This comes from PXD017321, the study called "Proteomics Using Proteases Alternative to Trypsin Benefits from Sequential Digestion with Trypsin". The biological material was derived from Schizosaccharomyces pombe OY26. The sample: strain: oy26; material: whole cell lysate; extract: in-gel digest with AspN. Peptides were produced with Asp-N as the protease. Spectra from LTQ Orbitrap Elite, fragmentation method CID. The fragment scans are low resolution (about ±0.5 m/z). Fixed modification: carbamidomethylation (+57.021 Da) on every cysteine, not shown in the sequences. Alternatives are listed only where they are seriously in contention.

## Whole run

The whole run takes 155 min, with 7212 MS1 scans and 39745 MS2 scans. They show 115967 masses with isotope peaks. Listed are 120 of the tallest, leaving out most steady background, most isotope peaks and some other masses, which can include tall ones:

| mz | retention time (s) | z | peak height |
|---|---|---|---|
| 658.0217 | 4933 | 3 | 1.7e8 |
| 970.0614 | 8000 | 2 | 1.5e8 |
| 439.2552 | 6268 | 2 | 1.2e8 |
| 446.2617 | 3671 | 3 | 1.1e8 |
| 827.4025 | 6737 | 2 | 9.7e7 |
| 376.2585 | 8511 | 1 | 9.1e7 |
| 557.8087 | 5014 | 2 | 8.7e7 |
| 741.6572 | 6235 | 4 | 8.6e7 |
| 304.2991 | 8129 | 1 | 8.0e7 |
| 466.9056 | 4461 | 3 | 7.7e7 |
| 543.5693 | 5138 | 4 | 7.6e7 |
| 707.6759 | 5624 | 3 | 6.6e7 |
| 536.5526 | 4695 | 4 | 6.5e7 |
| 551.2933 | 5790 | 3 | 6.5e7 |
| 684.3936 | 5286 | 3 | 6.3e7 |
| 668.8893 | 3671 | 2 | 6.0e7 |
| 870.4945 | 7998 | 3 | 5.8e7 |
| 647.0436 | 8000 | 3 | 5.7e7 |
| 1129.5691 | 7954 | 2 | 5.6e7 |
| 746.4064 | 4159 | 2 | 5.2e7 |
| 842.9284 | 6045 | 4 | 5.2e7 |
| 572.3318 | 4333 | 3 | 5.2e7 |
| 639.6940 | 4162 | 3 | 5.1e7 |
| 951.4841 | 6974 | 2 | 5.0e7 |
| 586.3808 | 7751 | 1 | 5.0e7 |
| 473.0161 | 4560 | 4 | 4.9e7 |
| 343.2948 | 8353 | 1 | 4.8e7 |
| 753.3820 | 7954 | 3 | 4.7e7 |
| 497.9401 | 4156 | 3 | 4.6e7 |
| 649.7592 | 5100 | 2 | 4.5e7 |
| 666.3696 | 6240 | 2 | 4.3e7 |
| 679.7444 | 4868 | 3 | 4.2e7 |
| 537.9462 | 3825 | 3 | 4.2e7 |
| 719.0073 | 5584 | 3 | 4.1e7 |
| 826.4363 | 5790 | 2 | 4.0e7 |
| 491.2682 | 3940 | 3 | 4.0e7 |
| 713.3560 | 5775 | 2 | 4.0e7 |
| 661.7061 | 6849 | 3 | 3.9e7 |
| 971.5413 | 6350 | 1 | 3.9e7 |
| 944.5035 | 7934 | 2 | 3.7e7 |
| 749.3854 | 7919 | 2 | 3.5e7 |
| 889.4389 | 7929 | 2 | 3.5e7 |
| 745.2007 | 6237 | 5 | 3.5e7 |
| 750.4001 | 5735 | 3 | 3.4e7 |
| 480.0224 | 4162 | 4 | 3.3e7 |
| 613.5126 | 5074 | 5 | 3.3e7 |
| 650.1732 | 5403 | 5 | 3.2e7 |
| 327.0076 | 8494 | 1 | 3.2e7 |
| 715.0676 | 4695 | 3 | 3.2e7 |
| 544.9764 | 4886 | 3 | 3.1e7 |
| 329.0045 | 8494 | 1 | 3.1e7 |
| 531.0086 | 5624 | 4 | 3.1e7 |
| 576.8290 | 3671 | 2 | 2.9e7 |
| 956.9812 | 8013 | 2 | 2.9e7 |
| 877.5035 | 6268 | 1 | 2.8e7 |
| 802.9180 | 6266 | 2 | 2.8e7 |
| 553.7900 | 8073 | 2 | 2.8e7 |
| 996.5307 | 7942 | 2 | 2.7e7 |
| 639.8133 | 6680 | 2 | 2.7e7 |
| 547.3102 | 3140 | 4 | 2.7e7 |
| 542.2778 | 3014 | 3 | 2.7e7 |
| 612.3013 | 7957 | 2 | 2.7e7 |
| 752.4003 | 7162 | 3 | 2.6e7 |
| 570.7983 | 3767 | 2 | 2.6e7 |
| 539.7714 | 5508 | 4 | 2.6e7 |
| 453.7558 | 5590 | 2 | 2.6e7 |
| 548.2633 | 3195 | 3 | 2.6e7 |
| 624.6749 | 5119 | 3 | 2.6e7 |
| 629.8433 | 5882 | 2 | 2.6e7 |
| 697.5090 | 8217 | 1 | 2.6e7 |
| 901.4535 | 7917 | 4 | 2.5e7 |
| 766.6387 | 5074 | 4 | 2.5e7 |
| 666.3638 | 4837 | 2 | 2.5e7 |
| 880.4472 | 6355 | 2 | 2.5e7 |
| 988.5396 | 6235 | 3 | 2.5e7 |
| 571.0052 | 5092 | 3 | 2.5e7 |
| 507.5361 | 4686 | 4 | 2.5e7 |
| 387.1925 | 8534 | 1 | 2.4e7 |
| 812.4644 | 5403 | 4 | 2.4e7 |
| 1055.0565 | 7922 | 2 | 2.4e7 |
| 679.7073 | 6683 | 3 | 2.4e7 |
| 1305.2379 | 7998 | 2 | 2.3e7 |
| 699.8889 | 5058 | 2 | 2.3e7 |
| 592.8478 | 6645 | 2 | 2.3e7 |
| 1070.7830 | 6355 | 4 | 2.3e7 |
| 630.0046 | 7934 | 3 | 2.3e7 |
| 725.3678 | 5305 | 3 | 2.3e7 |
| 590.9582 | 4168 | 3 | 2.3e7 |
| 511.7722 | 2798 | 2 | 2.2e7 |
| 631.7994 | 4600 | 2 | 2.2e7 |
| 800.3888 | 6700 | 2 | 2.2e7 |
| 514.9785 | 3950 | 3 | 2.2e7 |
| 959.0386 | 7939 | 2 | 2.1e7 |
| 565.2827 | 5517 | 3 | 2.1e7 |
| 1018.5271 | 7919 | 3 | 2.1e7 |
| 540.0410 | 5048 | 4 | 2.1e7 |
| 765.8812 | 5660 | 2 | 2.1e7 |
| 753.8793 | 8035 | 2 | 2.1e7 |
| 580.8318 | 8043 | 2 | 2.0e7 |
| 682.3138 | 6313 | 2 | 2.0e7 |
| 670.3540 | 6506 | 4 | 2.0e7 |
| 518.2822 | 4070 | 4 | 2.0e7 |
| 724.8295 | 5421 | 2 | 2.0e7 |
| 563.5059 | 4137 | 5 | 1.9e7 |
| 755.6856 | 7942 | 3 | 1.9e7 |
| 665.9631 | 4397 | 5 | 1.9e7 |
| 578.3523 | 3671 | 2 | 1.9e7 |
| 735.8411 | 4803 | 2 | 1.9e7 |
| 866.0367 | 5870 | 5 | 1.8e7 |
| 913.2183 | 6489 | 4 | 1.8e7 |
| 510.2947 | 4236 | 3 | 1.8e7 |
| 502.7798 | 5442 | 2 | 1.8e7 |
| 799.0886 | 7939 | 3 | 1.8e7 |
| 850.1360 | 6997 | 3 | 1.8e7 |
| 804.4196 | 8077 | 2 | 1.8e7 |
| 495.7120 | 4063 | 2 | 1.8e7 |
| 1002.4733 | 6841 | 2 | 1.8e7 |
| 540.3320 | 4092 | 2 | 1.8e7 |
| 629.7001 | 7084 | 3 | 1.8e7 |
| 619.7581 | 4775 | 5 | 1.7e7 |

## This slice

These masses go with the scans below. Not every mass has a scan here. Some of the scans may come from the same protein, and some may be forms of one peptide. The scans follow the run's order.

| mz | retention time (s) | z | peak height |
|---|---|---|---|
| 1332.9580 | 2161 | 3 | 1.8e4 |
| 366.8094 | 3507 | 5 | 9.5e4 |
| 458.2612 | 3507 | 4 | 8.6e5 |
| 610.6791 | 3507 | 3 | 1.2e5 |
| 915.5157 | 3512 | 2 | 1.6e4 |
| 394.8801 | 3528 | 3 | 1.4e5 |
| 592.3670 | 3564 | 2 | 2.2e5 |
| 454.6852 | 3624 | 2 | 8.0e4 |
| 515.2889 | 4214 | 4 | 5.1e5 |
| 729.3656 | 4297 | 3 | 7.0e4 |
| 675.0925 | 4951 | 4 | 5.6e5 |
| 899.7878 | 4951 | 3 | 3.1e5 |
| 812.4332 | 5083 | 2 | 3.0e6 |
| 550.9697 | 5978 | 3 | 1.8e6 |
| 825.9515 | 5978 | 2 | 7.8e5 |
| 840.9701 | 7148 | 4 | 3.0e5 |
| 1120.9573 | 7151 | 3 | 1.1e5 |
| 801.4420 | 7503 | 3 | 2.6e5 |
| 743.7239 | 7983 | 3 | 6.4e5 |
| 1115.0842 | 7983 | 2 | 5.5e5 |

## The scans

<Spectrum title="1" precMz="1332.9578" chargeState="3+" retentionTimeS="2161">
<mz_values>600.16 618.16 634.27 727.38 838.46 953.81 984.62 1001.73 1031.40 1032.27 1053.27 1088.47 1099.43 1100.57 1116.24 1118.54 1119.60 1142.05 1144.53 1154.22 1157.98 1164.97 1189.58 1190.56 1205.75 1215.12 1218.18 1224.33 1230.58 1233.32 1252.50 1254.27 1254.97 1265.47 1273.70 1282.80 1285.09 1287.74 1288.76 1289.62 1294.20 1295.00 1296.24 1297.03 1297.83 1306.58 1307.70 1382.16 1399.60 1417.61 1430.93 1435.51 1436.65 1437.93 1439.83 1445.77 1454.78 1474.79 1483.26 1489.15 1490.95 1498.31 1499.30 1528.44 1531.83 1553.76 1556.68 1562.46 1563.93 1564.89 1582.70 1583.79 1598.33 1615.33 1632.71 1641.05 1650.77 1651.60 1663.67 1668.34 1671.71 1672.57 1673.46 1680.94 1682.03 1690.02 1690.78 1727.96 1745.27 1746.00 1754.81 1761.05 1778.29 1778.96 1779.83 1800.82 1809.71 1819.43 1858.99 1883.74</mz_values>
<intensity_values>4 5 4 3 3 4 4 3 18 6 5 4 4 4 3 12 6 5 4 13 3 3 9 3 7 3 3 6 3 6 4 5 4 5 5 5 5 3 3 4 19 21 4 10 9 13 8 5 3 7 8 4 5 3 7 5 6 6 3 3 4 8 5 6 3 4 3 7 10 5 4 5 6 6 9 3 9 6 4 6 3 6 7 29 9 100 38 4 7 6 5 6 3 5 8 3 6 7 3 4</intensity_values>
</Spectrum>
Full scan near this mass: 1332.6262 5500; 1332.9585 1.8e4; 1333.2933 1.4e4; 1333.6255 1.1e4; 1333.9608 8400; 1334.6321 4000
Likeliest peptide: DSSAKEPSAKSGEEKSAPSSEKQSKETSSPSNVSGEERG selected as M+1, probability 99%
Protein: Dihydrolipoyllysine-residue acetyltransferase component of pyruvate dehydrogenase complex, mitochondrial (lat1, O59816)
Assigned peaks: 1690.02 (y33++) | 1680.94 (y33-H2O++) | 1031.40 (y10+) | 1306.58 (y13+) | 1154.22 (y22++) | 1118.54 (y11+) | 1563.93 (y15+) | 1297.03 (y25++) | 1650.77 (y16+) | 1189.58 (y23++) | 1498.31 (y29++) | 1307.70 (y13+ isotope) | 1562.46 (y30++) | 1439.83 (b28++) | 1032.27 (y10+ isotope) | 1119.60 (y11+ isotope) | 1454.78 (y28++) | 1651.60 (y16+ isotope) | 618.16 (b6+) | 1778.96 (y17+) | 1564.89 (y15+ isotope) | 1435.51 (y14+) | 634.27 (y6+) | 1088.47 (b11+) | 1483.26 (b29++)

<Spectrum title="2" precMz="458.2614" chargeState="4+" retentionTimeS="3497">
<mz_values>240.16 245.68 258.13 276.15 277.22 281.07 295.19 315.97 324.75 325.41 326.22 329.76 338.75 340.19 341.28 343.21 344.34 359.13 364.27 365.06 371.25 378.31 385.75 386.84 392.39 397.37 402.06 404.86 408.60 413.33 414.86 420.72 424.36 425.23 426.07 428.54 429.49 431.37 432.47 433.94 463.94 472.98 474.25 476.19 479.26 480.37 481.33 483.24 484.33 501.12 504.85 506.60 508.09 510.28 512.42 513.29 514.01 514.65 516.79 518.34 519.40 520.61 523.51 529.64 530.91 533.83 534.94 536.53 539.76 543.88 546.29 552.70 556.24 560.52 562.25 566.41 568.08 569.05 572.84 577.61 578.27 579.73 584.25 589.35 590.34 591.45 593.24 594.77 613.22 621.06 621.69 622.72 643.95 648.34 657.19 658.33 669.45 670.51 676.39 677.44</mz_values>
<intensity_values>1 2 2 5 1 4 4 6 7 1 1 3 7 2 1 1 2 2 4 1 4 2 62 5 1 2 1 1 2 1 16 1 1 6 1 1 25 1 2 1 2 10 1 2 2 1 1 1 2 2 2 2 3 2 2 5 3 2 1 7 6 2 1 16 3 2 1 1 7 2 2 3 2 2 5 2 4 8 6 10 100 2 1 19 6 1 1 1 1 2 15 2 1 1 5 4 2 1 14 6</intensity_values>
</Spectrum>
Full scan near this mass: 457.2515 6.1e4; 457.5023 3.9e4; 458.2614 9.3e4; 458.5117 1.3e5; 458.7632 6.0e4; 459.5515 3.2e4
Likeliest peptide: DRVFASPLARKLAEEK, probability 99%
Protein: Dihydrolipoyllysine-residue acetyltransferase component of pyruvate dehydrogenase complex, mitochondrial (lat1, O59816)
Assigned peaks: 578.27 (y10++) | 385.75 (y10+++) | 589.35 (y5+ or b5+) | 414.86 (y11+++ or b11+++) | 529.64 (y9++) | 621.69 (y11++ or b11++) | 676.39 (b6+) | 472.98 (y8++) | 518.34 (b4+) | 677.44 (b6+ isotope) | 276.15 (y2+) | 371.25 (b3+)

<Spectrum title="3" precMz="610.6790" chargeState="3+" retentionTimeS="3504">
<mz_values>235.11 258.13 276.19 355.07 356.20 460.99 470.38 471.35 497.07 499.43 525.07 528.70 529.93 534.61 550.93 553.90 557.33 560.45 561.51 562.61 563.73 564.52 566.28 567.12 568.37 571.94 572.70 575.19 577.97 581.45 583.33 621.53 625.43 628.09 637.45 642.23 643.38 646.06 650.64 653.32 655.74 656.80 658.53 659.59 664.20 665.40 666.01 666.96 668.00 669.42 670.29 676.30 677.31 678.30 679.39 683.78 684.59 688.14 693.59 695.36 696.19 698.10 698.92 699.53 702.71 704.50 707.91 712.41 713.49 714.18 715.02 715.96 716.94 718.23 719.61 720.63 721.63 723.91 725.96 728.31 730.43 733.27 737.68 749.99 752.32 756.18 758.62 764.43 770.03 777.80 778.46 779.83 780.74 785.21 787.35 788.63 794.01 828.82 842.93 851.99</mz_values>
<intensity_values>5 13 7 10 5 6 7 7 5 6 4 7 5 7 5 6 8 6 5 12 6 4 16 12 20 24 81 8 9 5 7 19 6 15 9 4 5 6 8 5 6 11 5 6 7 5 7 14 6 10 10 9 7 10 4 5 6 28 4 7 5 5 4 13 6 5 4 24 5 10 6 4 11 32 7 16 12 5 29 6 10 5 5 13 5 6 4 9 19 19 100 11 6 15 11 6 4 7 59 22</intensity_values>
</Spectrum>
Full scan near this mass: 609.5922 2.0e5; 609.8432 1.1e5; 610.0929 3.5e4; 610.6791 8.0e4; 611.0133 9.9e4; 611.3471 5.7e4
The same neutral mass as scan 2, in a different charge state and at about the same time. Recurring here: that scan's b6+, y2+ and y10++.
Likeliest peptide: DRVFASPLARKLAEEK, probability 99%
Protein: Dihydrolipoyllysine-residue acetyltransferase component of pyruvate dehydrogenase complex, mitochondrial (lat1, O59816)
Assigned peaks: 572.70 (y15+++) | 842.93 (b15++) | 621.53 (y11++ or b11++) | 777.80 (b14++) | 258.13 (y2-H2O+) | 779.83 (y14++) | 656.80 (y12++) | 730.43 (y13++) | 678.30 (b12++) | 676.30 (b6+) | 577.97 (y10++) | 276.19 (y2+)

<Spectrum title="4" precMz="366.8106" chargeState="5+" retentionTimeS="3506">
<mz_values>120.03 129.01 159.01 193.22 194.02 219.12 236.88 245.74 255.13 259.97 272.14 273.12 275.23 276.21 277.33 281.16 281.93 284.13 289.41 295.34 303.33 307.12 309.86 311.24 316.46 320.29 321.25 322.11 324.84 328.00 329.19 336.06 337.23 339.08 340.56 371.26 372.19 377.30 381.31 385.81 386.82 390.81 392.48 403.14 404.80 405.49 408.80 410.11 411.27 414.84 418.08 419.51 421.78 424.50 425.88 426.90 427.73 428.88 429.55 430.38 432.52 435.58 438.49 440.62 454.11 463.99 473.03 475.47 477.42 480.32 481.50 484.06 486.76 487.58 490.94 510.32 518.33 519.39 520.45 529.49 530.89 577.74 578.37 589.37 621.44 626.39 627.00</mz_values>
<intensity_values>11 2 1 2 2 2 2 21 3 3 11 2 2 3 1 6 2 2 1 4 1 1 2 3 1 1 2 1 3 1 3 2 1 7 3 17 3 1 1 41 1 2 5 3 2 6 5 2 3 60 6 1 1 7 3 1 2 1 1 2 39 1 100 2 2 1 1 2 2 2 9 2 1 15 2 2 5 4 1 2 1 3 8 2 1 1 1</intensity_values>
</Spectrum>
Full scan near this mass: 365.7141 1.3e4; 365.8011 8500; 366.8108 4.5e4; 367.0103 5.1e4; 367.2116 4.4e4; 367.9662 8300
Same neutral mass as scan 2, in a different charge state and at about the same time. Shared peaks include that scan's b3+, b4+, y2+ and y10+++.
Likeliest peptide: DRVFASPLARKLAEEK, probability 99%
Protein: Dihydrolipoyllysine-residue acetyltransferase component of pyruvate dehydrogenase complex, mitochondrial (lat1, O59816)
Assigned peaks: 438.49 (y12+++) | 414.84 (y11+++ or b11+++) | 385.81 (y10+++) | 371.26 (b3+) | 487.58 (y13+++) | 120.03 (Imm-F) | 272.14 (b2+) | 481.50 (y13-H2O+++) | 518.33 (b4+) | 276.21 (y2+) | 372.19 (b3+ isotope) | 255.13 (b2-NH3+)

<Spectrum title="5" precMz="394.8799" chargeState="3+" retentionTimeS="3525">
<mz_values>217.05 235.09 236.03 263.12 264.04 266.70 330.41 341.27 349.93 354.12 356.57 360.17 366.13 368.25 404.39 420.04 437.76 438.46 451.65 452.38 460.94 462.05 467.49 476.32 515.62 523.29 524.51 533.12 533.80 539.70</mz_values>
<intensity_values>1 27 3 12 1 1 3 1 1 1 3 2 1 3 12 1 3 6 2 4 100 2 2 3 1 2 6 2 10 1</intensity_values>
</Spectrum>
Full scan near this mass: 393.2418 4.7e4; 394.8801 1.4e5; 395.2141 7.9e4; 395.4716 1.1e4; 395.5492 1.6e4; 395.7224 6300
Likeliest peptide: DFIRQYKNV, probability 99%
Protein: Dihydrolipoyllysine-residue acetyltransferase component of pyruvate dehydrogenase complex, mitochondrial (lat1, O59816)
Assigned peaks: 460.94 (y7++) | 235.09 (a2+) | 263.12 (b2+) | 404.39 (y6++) | 476.32 (b7++) | 523.29 (y4+) | 360.17 (y3+)

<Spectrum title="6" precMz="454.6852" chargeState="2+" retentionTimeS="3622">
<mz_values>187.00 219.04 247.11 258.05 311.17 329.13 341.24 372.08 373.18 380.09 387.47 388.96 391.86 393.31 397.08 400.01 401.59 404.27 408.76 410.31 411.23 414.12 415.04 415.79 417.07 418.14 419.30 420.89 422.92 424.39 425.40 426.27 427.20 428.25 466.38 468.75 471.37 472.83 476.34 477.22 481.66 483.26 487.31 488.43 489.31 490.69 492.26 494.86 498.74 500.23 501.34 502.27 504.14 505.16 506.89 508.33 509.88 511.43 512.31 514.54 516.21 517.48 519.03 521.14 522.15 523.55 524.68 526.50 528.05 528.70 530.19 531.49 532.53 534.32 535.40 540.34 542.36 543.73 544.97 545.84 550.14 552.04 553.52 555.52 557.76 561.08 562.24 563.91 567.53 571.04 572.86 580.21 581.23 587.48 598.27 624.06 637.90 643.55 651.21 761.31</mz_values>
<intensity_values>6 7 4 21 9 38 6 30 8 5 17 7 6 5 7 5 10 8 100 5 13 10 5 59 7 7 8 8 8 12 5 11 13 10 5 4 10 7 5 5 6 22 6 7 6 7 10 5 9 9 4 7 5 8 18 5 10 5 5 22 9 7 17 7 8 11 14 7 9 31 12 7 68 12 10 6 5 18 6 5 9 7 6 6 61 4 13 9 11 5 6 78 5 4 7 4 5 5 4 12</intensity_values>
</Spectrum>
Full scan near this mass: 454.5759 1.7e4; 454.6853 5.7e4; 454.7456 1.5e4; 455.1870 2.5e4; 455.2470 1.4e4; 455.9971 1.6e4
Likeliest peptide: DAAAPGDYE, probability 90%
Protein: Dihydrolipoyllysine-residue acetyltransferase component of pyruvate dehydrogenase complex, mitochondrial (lat1, O59816)
Assigned peaks: 580.21 (y5+) | 329.13 (b4+) | 483.26 (b6+ or y4+) | 258.05 (b3+) | 562.24 (y5-H2O+) | 761.31 (b8+) | 426.27 (b5+ or y3+) | 311.17 (y2+) | 598.27 (b7+) | 187.00 (b2+) | 581.23 (y5+ isotope) | 651.21 (y6+)

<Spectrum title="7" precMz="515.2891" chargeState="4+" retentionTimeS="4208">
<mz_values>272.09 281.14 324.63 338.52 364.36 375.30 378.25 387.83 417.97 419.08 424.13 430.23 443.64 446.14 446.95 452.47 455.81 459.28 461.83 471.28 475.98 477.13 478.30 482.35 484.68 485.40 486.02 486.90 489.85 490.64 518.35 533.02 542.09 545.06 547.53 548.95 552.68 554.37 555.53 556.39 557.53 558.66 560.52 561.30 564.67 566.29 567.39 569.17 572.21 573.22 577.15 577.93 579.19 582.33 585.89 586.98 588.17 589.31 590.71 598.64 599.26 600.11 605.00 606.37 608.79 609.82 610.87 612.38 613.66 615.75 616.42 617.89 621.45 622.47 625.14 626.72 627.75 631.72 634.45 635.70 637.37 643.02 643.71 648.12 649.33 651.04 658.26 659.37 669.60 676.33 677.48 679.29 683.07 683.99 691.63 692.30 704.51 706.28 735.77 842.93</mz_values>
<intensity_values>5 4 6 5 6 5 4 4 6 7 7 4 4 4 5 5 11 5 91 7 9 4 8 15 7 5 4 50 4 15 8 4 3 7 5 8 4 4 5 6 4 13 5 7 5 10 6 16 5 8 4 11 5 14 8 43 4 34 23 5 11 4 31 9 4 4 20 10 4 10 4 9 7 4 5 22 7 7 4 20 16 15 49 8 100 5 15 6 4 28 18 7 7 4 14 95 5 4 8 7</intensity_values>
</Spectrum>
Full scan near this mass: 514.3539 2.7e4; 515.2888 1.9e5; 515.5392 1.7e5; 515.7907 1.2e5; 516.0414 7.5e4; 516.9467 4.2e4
Against scan 4, this peptide measures about 228.11 Da heavier. Recurring here: scan 4's b2+ and b4+. Moved by the same mass, divided by the ion's charge: that scan's y10+++ to 461.83 (y12+++ here).
Likeliest peptide: DRVFASPLARKLAEEKDL, probability 99%
Protein: Dihydrolipoyllysine-residue acetyltransferase component of pyruvate dehydrogenase complex, mitochondrial (lat1, O59816)
Assigned peaks: 692.30 (y12++) | 461.83 (y12+++) | 643.71 (y11++) | 586.98 (y10++) | 589.31 (b5+) | 605.00 (b16+++) | 676.33 (b6+) | 658.26 (b6-H2O+) | 612.38 (b11-H2O++) | 518.35 (b4+) | 272.09 (b2+) | 375.30 (y3+)

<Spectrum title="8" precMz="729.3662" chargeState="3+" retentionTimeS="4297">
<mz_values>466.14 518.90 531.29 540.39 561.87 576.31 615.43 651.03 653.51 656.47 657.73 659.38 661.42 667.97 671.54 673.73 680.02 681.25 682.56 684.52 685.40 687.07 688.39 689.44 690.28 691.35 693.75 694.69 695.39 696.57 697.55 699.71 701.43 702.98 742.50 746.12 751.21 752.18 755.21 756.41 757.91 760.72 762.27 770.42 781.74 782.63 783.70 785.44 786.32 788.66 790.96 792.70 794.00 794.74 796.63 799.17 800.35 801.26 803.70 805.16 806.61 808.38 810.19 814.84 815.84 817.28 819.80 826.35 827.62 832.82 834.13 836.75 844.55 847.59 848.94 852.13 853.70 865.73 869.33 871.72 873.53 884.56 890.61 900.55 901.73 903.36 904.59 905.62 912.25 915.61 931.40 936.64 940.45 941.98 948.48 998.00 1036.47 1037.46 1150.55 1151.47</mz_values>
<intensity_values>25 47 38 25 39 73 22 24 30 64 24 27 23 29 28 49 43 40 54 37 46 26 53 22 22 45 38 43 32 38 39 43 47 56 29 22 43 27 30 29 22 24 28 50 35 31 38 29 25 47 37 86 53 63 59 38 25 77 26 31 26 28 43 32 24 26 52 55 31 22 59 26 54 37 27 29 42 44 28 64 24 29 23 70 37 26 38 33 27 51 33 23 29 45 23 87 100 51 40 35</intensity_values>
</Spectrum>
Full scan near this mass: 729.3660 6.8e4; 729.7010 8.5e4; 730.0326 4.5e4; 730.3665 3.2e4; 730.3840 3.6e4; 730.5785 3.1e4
Likeliest peptide: DSTSEKGFKVAPIMKCTLSS, probability 99%
Protein: Dihydrolipoyllysine-residue acetyltransferase component of pyruvate dehydrogenase complex, mitochondrial (lat1, O59816)
Assigned peaks: 1036.47 (y9+) | 834.13 (y15++) | 826.35 (y7+) | 1037.46 (y9+ isotope) | 941.98 (y17++) | 1150.55 (b11+) | 1151.47 (b11+ isotope) | 695.39 (y6+) | 667.97 (y12++) | 808.38 (y7-H2O+) | 540.39 (b10++) | 890.61 (b16++) | 615.43 (b12-H2O++)

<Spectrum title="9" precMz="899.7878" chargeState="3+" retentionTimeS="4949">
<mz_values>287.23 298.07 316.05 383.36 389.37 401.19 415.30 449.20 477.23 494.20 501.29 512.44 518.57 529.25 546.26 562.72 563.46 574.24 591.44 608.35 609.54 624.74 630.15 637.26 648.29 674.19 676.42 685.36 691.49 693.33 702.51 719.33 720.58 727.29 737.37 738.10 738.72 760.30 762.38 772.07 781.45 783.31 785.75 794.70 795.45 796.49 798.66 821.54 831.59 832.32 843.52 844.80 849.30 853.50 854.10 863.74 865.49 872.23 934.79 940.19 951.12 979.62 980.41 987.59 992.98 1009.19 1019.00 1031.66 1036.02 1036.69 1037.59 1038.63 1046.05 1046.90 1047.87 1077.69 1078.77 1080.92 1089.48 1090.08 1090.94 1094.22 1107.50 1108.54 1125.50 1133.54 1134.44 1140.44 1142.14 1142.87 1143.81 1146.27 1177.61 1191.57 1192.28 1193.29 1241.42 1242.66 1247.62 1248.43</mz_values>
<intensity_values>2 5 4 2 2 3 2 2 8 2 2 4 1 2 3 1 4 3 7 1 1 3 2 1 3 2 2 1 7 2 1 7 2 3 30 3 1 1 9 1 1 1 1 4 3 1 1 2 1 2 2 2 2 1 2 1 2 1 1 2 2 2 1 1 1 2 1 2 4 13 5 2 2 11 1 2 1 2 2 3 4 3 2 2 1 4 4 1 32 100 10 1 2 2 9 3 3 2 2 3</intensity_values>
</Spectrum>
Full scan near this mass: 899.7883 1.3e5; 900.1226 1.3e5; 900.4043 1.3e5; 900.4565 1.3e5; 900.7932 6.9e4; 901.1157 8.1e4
Likeliest peptide: DTVVPDSTSEKGFKVAPIMKCTLSS, probability 90%
Protein: Dihydrolipoyllysine-residue acetyltransferase component of pyruvate dehydrogenase complex, mitochondrial (lat1, O59816)
Assigned peaks: 1142.14 (y21++) | 737.37 (b14-H2O++) | 1036.69 (y9+) | 298.07 (b3-H2O+) | 1037.59 (y9+ isotope) | 1036.02 (y19++) | 512.44 (b5+) | 316.05 (b3+) | 1241.42 (y23++) | 1107.50 (y10+) | 1191.57 (y22++)

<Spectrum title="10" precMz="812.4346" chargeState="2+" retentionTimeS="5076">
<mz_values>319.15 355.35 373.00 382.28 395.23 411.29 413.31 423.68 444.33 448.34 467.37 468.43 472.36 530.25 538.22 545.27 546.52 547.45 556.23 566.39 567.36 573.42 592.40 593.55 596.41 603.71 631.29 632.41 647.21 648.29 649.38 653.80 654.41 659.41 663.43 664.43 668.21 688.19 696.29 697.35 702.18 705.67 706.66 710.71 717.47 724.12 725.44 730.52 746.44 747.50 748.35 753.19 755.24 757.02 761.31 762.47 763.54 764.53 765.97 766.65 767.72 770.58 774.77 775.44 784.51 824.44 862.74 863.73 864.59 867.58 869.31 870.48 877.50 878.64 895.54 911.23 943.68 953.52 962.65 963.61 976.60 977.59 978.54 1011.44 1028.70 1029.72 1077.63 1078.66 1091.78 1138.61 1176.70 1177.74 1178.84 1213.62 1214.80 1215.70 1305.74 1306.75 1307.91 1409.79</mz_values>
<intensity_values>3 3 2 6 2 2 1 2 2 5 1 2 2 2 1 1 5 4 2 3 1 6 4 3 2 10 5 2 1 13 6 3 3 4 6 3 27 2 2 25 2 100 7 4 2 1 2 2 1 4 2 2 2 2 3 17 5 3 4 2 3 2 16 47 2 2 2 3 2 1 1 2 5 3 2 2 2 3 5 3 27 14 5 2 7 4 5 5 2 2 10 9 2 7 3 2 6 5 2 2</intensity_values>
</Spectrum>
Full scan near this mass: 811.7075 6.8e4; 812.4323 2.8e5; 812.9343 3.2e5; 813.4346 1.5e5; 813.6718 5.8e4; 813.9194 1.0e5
Likeliest peptide: DVPVGKPLAVTVENEG, probability 99%
Protein: Dihydrolipoyllysine-residue acetyltransferase component of pyruvate dehydrogenase complex, mitochondrial (lat1, O59816)
Assigned peaks: 705.67 (y14++) | 976.60 (b10+) | 977.59 (b10+ isotope) | 648.29 (y6+) | 1176.70 (b12+) | 1177.74 (b12+ isotope) | 1213.62 (y12+) | 1305.74 (b13+) | 649.38 (y6+ isotope) | 1306.75 (b13+ isotope) | 631.29 (y6-NH3+) | 877.50 (b9+) | 1077.63 (b11+) | 747.50 (y7+) | 1214.80 (y12+ isotope) | 878.64 (b9+ isotope) | 319.15 (y3+) | 632.41 (y6-NH3+ isotope) | 748.35 (y7+ isotope)

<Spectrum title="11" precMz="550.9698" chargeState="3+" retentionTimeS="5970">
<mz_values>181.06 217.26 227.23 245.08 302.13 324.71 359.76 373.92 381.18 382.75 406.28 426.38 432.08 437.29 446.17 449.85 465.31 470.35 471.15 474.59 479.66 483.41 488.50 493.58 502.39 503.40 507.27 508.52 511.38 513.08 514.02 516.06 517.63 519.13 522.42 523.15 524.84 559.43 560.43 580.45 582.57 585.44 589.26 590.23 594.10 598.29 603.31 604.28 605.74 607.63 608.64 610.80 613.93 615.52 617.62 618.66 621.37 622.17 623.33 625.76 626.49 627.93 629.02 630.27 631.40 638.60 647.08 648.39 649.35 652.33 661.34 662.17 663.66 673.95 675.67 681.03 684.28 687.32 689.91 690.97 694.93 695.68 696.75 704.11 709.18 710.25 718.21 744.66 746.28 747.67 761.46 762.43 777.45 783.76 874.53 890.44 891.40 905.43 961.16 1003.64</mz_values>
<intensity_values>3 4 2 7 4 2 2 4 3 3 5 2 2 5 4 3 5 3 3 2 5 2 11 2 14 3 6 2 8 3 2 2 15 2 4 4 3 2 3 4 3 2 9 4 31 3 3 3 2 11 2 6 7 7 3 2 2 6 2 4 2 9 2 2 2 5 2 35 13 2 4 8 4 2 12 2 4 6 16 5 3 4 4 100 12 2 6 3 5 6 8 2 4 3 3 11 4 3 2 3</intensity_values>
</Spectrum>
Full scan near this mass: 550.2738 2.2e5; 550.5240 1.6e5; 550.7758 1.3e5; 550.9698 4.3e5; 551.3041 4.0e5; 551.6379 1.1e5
Likeliest peptide: DEGYLAKILIETGTK, probability 99%
Protein: Dihydrolipoyllysine-residue acetyltransferase component of pyruvate dehydrogenase complex, mitochondrial (lat1, O59816)
Assigned peaks: 704.11 (y13++) | 648.39 (y6+) | 594.10 (y11++) | 675.67 (y12++) | 890.44 (b8+) | 761.46 (y7+) | 245.08 (b2+) | 406.28 (y4+) | 891.40 (b8+ isotope) | 777.45 (b7+) | 302.13 (b3+) | 1003.64 (b9+) | 874.53 (y8+) | 762.43 (y7+ isotope)

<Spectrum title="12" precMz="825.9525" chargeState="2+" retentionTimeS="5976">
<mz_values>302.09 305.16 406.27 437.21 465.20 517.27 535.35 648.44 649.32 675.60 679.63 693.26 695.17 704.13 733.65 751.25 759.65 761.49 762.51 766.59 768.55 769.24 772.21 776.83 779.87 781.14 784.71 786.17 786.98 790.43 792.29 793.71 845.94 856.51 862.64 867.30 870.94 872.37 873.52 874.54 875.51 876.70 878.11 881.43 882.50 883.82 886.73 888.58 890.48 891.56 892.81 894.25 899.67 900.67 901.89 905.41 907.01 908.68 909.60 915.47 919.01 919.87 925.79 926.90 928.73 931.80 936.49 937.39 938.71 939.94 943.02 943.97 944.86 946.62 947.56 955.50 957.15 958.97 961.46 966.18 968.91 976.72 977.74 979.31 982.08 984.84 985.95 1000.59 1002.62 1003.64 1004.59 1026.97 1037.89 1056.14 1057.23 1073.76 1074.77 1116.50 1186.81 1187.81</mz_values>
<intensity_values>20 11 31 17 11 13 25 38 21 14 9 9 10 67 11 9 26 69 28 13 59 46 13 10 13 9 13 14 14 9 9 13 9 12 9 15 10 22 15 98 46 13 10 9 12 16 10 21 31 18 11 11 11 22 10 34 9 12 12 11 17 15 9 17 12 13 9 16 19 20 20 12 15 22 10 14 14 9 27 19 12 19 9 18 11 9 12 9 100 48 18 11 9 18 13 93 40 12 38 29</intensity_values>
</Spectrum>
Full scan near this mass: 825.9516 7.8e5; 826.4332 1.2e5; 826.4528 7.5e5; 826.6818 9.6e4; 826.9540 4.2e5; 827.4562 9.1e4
Same neutral mass as scan 11, at another charge and at about the same time. The peaks in common include scan 11's b3+, b8+, y4+, y6+, y7+, y8+, y12++ and y13++.
Likeliest peptide: DEGYLAKILIETGTK, probability 99%
Protein: Dihydrolipoyllysine-residue acetyltransferase component of pyruvate dehydrogenase complex, mitochondrial (lat1, O59816)
Assigned peaks: 1002.62 (y9+) | 874.54 (y8+) | 1073.76 (y10+) | 761.49 (y7+) | 704.13 (y13++) | 768.55 (y14++) | 875.51 (y8+ isotope) | 1074.77 (y10+ isotope) | 1186.81 (y11+) | 648.44 (y6+) | 406.27 (y4+) | 890.48 (b8+) | 1187.81 (y11+ isotope) | 762.51 (y7+ isotope) | 535.35 (y5+) | 649.32 (b6+) | 302.09 (b3+) | 891.56 (b8+ isotope) | 437.21 (a4+) | 675.60 (y12++) | 517.27 (y5-H2O+) | 465.20 (b4+) | 305.16 (y3+)

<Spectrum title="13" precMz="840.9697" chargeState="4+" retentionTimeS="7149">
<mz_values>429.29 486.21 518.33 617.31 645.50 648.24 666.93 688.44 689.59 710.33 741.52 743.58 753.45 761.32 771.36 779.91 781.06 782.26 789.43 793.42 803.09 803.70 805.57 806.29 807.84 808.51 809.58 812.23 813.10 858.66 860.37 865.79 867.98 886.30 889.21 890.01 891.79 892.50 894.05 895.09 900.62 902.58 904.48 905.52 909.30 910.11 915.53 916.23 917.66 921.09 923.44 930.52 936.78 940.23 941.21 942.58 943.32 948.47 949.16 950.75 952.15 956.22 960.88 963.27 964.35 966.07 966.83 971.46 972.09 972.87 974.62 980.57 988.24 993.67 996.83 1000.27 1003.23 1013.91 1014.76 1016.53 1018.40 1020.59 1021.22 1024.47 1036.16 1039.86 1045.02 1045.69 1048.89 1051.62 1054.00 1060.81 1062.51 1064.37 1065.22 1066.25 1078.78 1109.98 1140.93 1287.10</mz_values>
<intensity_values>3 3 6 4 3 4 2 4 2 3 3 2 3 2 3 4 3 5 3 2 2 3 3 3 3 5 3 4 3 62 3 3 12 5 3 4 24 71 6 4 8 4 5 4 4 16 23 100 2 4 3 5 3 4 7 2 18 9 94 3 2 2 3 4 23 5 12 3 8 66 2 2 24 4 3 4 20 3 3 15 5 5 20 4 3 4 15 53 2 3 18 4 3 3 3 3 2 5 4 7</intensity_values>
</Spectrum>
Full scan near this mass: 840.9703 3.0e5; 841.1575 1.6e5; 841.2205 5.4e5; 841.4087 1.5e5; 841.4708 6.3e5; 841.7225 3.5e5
Likeliest peptide: DISMAVATPSGLITPVIRNTHALGLAEISTLAK, probability 90%
Protein: Dihydrolipoyllysine-residue acetyltransferase component of pyruvate dehydrogenase complex, mitochondrial (lat1, O59816)
Assigned peaks: 858.66 (y25+++) | 915.53 (y27+++) | 1045.02 (y31+++) | 948.47 (b28+++ or y28+++) | 518.33 (b5+) | 617.31 (b6+) | 688.44 (b7+) | 789.43 (b8+)

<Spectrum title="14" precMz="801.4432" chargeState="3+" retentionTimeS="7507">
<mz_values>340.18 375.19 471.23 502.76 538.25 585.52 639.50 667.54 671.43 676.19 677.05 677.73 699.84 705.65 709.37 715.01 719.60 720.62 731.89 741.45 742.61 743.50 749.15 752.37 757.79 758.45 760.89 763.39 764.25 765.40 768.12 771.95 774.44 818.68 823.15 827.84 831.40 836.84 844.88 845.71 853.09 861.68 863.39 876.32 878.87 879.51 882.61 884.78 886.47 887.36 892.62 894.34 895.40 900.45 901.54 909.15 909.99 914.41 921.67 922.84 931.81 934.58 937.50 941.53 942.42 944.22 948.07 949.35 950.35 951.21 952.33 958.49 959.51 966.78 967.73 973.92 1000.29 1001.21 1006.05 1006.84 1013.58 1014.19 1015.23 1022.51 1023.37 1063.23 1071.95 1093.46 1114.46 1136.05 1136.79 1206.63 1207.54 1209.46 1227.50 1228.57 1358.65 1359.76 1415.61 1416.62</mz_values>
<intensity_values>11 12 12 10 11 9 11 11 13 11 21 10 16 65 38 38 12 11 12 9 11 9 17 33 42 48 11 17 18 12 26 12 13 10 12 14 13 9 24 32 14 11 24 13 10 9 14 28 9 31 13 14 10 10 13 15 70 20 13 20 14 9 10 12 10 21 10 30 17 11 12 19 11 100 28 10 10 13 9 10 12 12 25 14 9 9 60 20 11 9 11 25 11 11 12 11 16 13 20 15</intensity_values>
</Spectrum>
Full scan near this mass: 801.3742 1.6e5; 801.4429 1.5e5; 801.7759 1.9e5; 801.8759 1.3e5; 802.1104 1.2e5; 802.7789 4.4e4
Likeliest peptide: DGAMAARFTTALKKILENPLEI, probability 99%
Protein: Dihydrolipoyllysine-residue acetyltransferase component of pyruvate dehydrogenase complex, mitochondrial (lat1, O59816)
Assigned peaks: 966.78 (b18++) | 909.99 (b17++) | 1071.95 (b20++) | 757.79 (b21+++) | 715.01 (b20+++) | 1206.63 (b12+) | 1093.46 (b11+) | 1022.51 (b10+) | 731.89 (b14++) | 375.19 (b4+) | 471.23 (y4+) | 1207.54 (b12+ isotope) | 1023.37 (b10+ isotope) | 585.52 (y5+) | 741.45 (y13++)

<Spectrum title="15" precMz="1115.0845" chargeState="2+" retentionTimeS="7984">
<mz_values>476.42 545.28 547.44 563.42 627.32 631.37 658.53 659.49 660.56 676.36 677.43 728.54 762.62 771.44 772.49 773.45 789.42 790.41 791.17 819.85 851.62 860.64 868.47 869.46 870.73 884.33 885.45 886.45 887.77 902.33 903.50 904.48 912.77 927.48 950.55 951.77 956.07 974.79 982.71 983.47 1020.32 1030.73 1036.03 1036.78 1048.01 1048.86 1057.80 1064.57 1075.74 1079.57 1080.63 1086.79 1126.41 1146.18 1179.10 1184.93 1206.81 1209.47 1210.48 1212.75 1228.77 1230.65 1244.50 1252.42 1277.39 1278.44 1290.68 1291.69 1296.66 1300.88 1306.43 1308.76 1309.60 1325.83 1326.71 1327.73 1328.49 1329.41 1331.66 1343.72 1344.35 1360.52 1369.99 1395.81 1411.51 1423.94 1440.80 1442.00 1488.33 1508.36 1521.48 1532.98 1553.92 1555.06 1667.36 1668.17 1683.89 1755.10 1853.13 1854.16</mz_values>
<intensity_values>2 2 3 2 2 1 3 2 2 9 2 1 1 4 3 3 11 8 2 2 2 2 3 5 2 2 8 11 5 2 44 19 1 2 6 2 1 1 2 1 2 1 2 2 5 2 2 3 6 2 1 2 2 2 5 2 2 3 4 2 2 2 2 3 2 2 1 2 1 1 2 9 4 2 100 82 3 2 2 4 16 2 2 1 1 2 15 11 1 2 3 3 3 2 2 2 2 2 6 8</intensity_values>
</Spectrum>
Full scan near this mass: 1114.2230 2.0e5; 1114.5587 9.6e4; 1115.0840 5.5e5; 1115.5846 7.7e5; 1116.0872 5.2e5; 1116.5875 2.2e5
Likeliest peptide: DQFTAIINPPQACILAVGTTV, probability 99%
Protein: Dihydrolipoyllysine-residue acetyltransferase component of pyruvate dehydrogenase complex, mitochondrial (lat1, O59816)
Assigned peaks: 1326.71 (y13+) | 1327.73 (y13+ isotope) | 903.50 (b8+) | 904.48 (b8+ isotope) | 1440.80 (y14+) | 886.45 (b8-NH3+) | 1442.00 (y14+ isotope) | 789.42 (b7+) | 676.36 (b6+) | 1308.76 (y13-H2O+) | 1854.16 (b17+ isotope) | 885.45 (b8-H2O+) | 1853.13 (b17+) | 771.44 (b7-H2O+) | 1309.60 (y13-H2O+ isotope) | 773.45 (y8+) | 1553.92 (y15+) | 547.44 (y6+) | 563.42 (b5+) | 1555.06 (y15+ isotope) | 660.56 (y7+) | 677.43 (b6+ isotope) | 1079.57 (b10-H2O+)

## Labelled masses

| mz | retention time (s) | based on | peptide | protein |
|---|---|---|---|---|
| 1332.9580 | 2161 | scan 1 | DSSAKEPSAKSGEEKSAPSSEKQSKETSSPSNVSGEERG selected as M+1 | lat1 |
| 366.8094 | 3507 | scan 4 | DRVFASPLARKLAEEK | lat1 |
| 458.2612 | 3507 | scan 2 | DRVFASPLARKLAEEK | lat1 |
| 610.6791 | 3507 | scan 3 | DRVFASPLARKLAEEK | lat1 |
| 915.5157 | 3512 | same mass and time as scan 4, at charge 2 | DRVFASPLARKLAEEK | lat1 |
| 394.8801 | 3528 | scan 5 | DFIRQYKNV | lat1 |
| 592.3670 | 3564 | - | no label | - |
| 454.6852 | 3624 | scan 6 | DAAAPGDYE | lat1 |
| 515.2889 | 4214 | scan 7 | DRVFASPLARKLAEEKDL | lat1 |
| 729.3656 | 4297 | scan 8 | DSTSEKGFKVAPIMKCTLSS | lat1 |
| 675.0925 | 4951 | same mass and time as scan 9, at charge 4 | DTVVPDSTSEKGFKVAPIMKCTLSS | lat1 |
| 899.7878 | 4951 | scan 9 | DTVVPDSTSEKGFKVAPIMKCTLSS | lat1 |
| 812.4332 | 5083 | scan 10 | DVPVGKPLAVTVENEG | lat1 |
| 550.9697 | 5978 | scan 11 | DEGYLAKILIETGTK | lat1 |
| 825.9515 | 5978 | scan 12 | DEGYLAKILIETGTK | lat1 |
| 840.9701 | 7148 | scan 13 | DISMAVATPSGLITPVIRNTHALGLAEISTLAK | lat1 |
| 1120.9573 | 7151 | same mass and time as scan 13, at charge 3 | DISMAVATPSGLITPVIRNTHALGLAEISTLAK | lat1 |
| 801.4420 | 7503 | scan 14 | DGAMAARFTTALKKILENPLEI | lat1 |
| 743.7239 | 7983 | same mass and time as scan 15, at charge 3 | DQFTAIINPPQACILAVGTTV | lat1 |
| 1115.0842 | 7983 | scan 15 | DQFTAIINPPQACILAVGTTV | lat1 |

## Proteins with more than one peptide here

- Scans 1, 2, 3, 4, 5, 6, 7, 8, 9, 10, 11, 12, 13, 14 and 15: 12 peptides of Dihydrolipoyllysine-residue acetyltransferase component of pyruvate dehydrogenase complex, mitochondrial (lat1, O59816). These scans cover residues 103-133, 145-201, 248-256, 336-377, 409-454 and 460-481 of its 483 residues.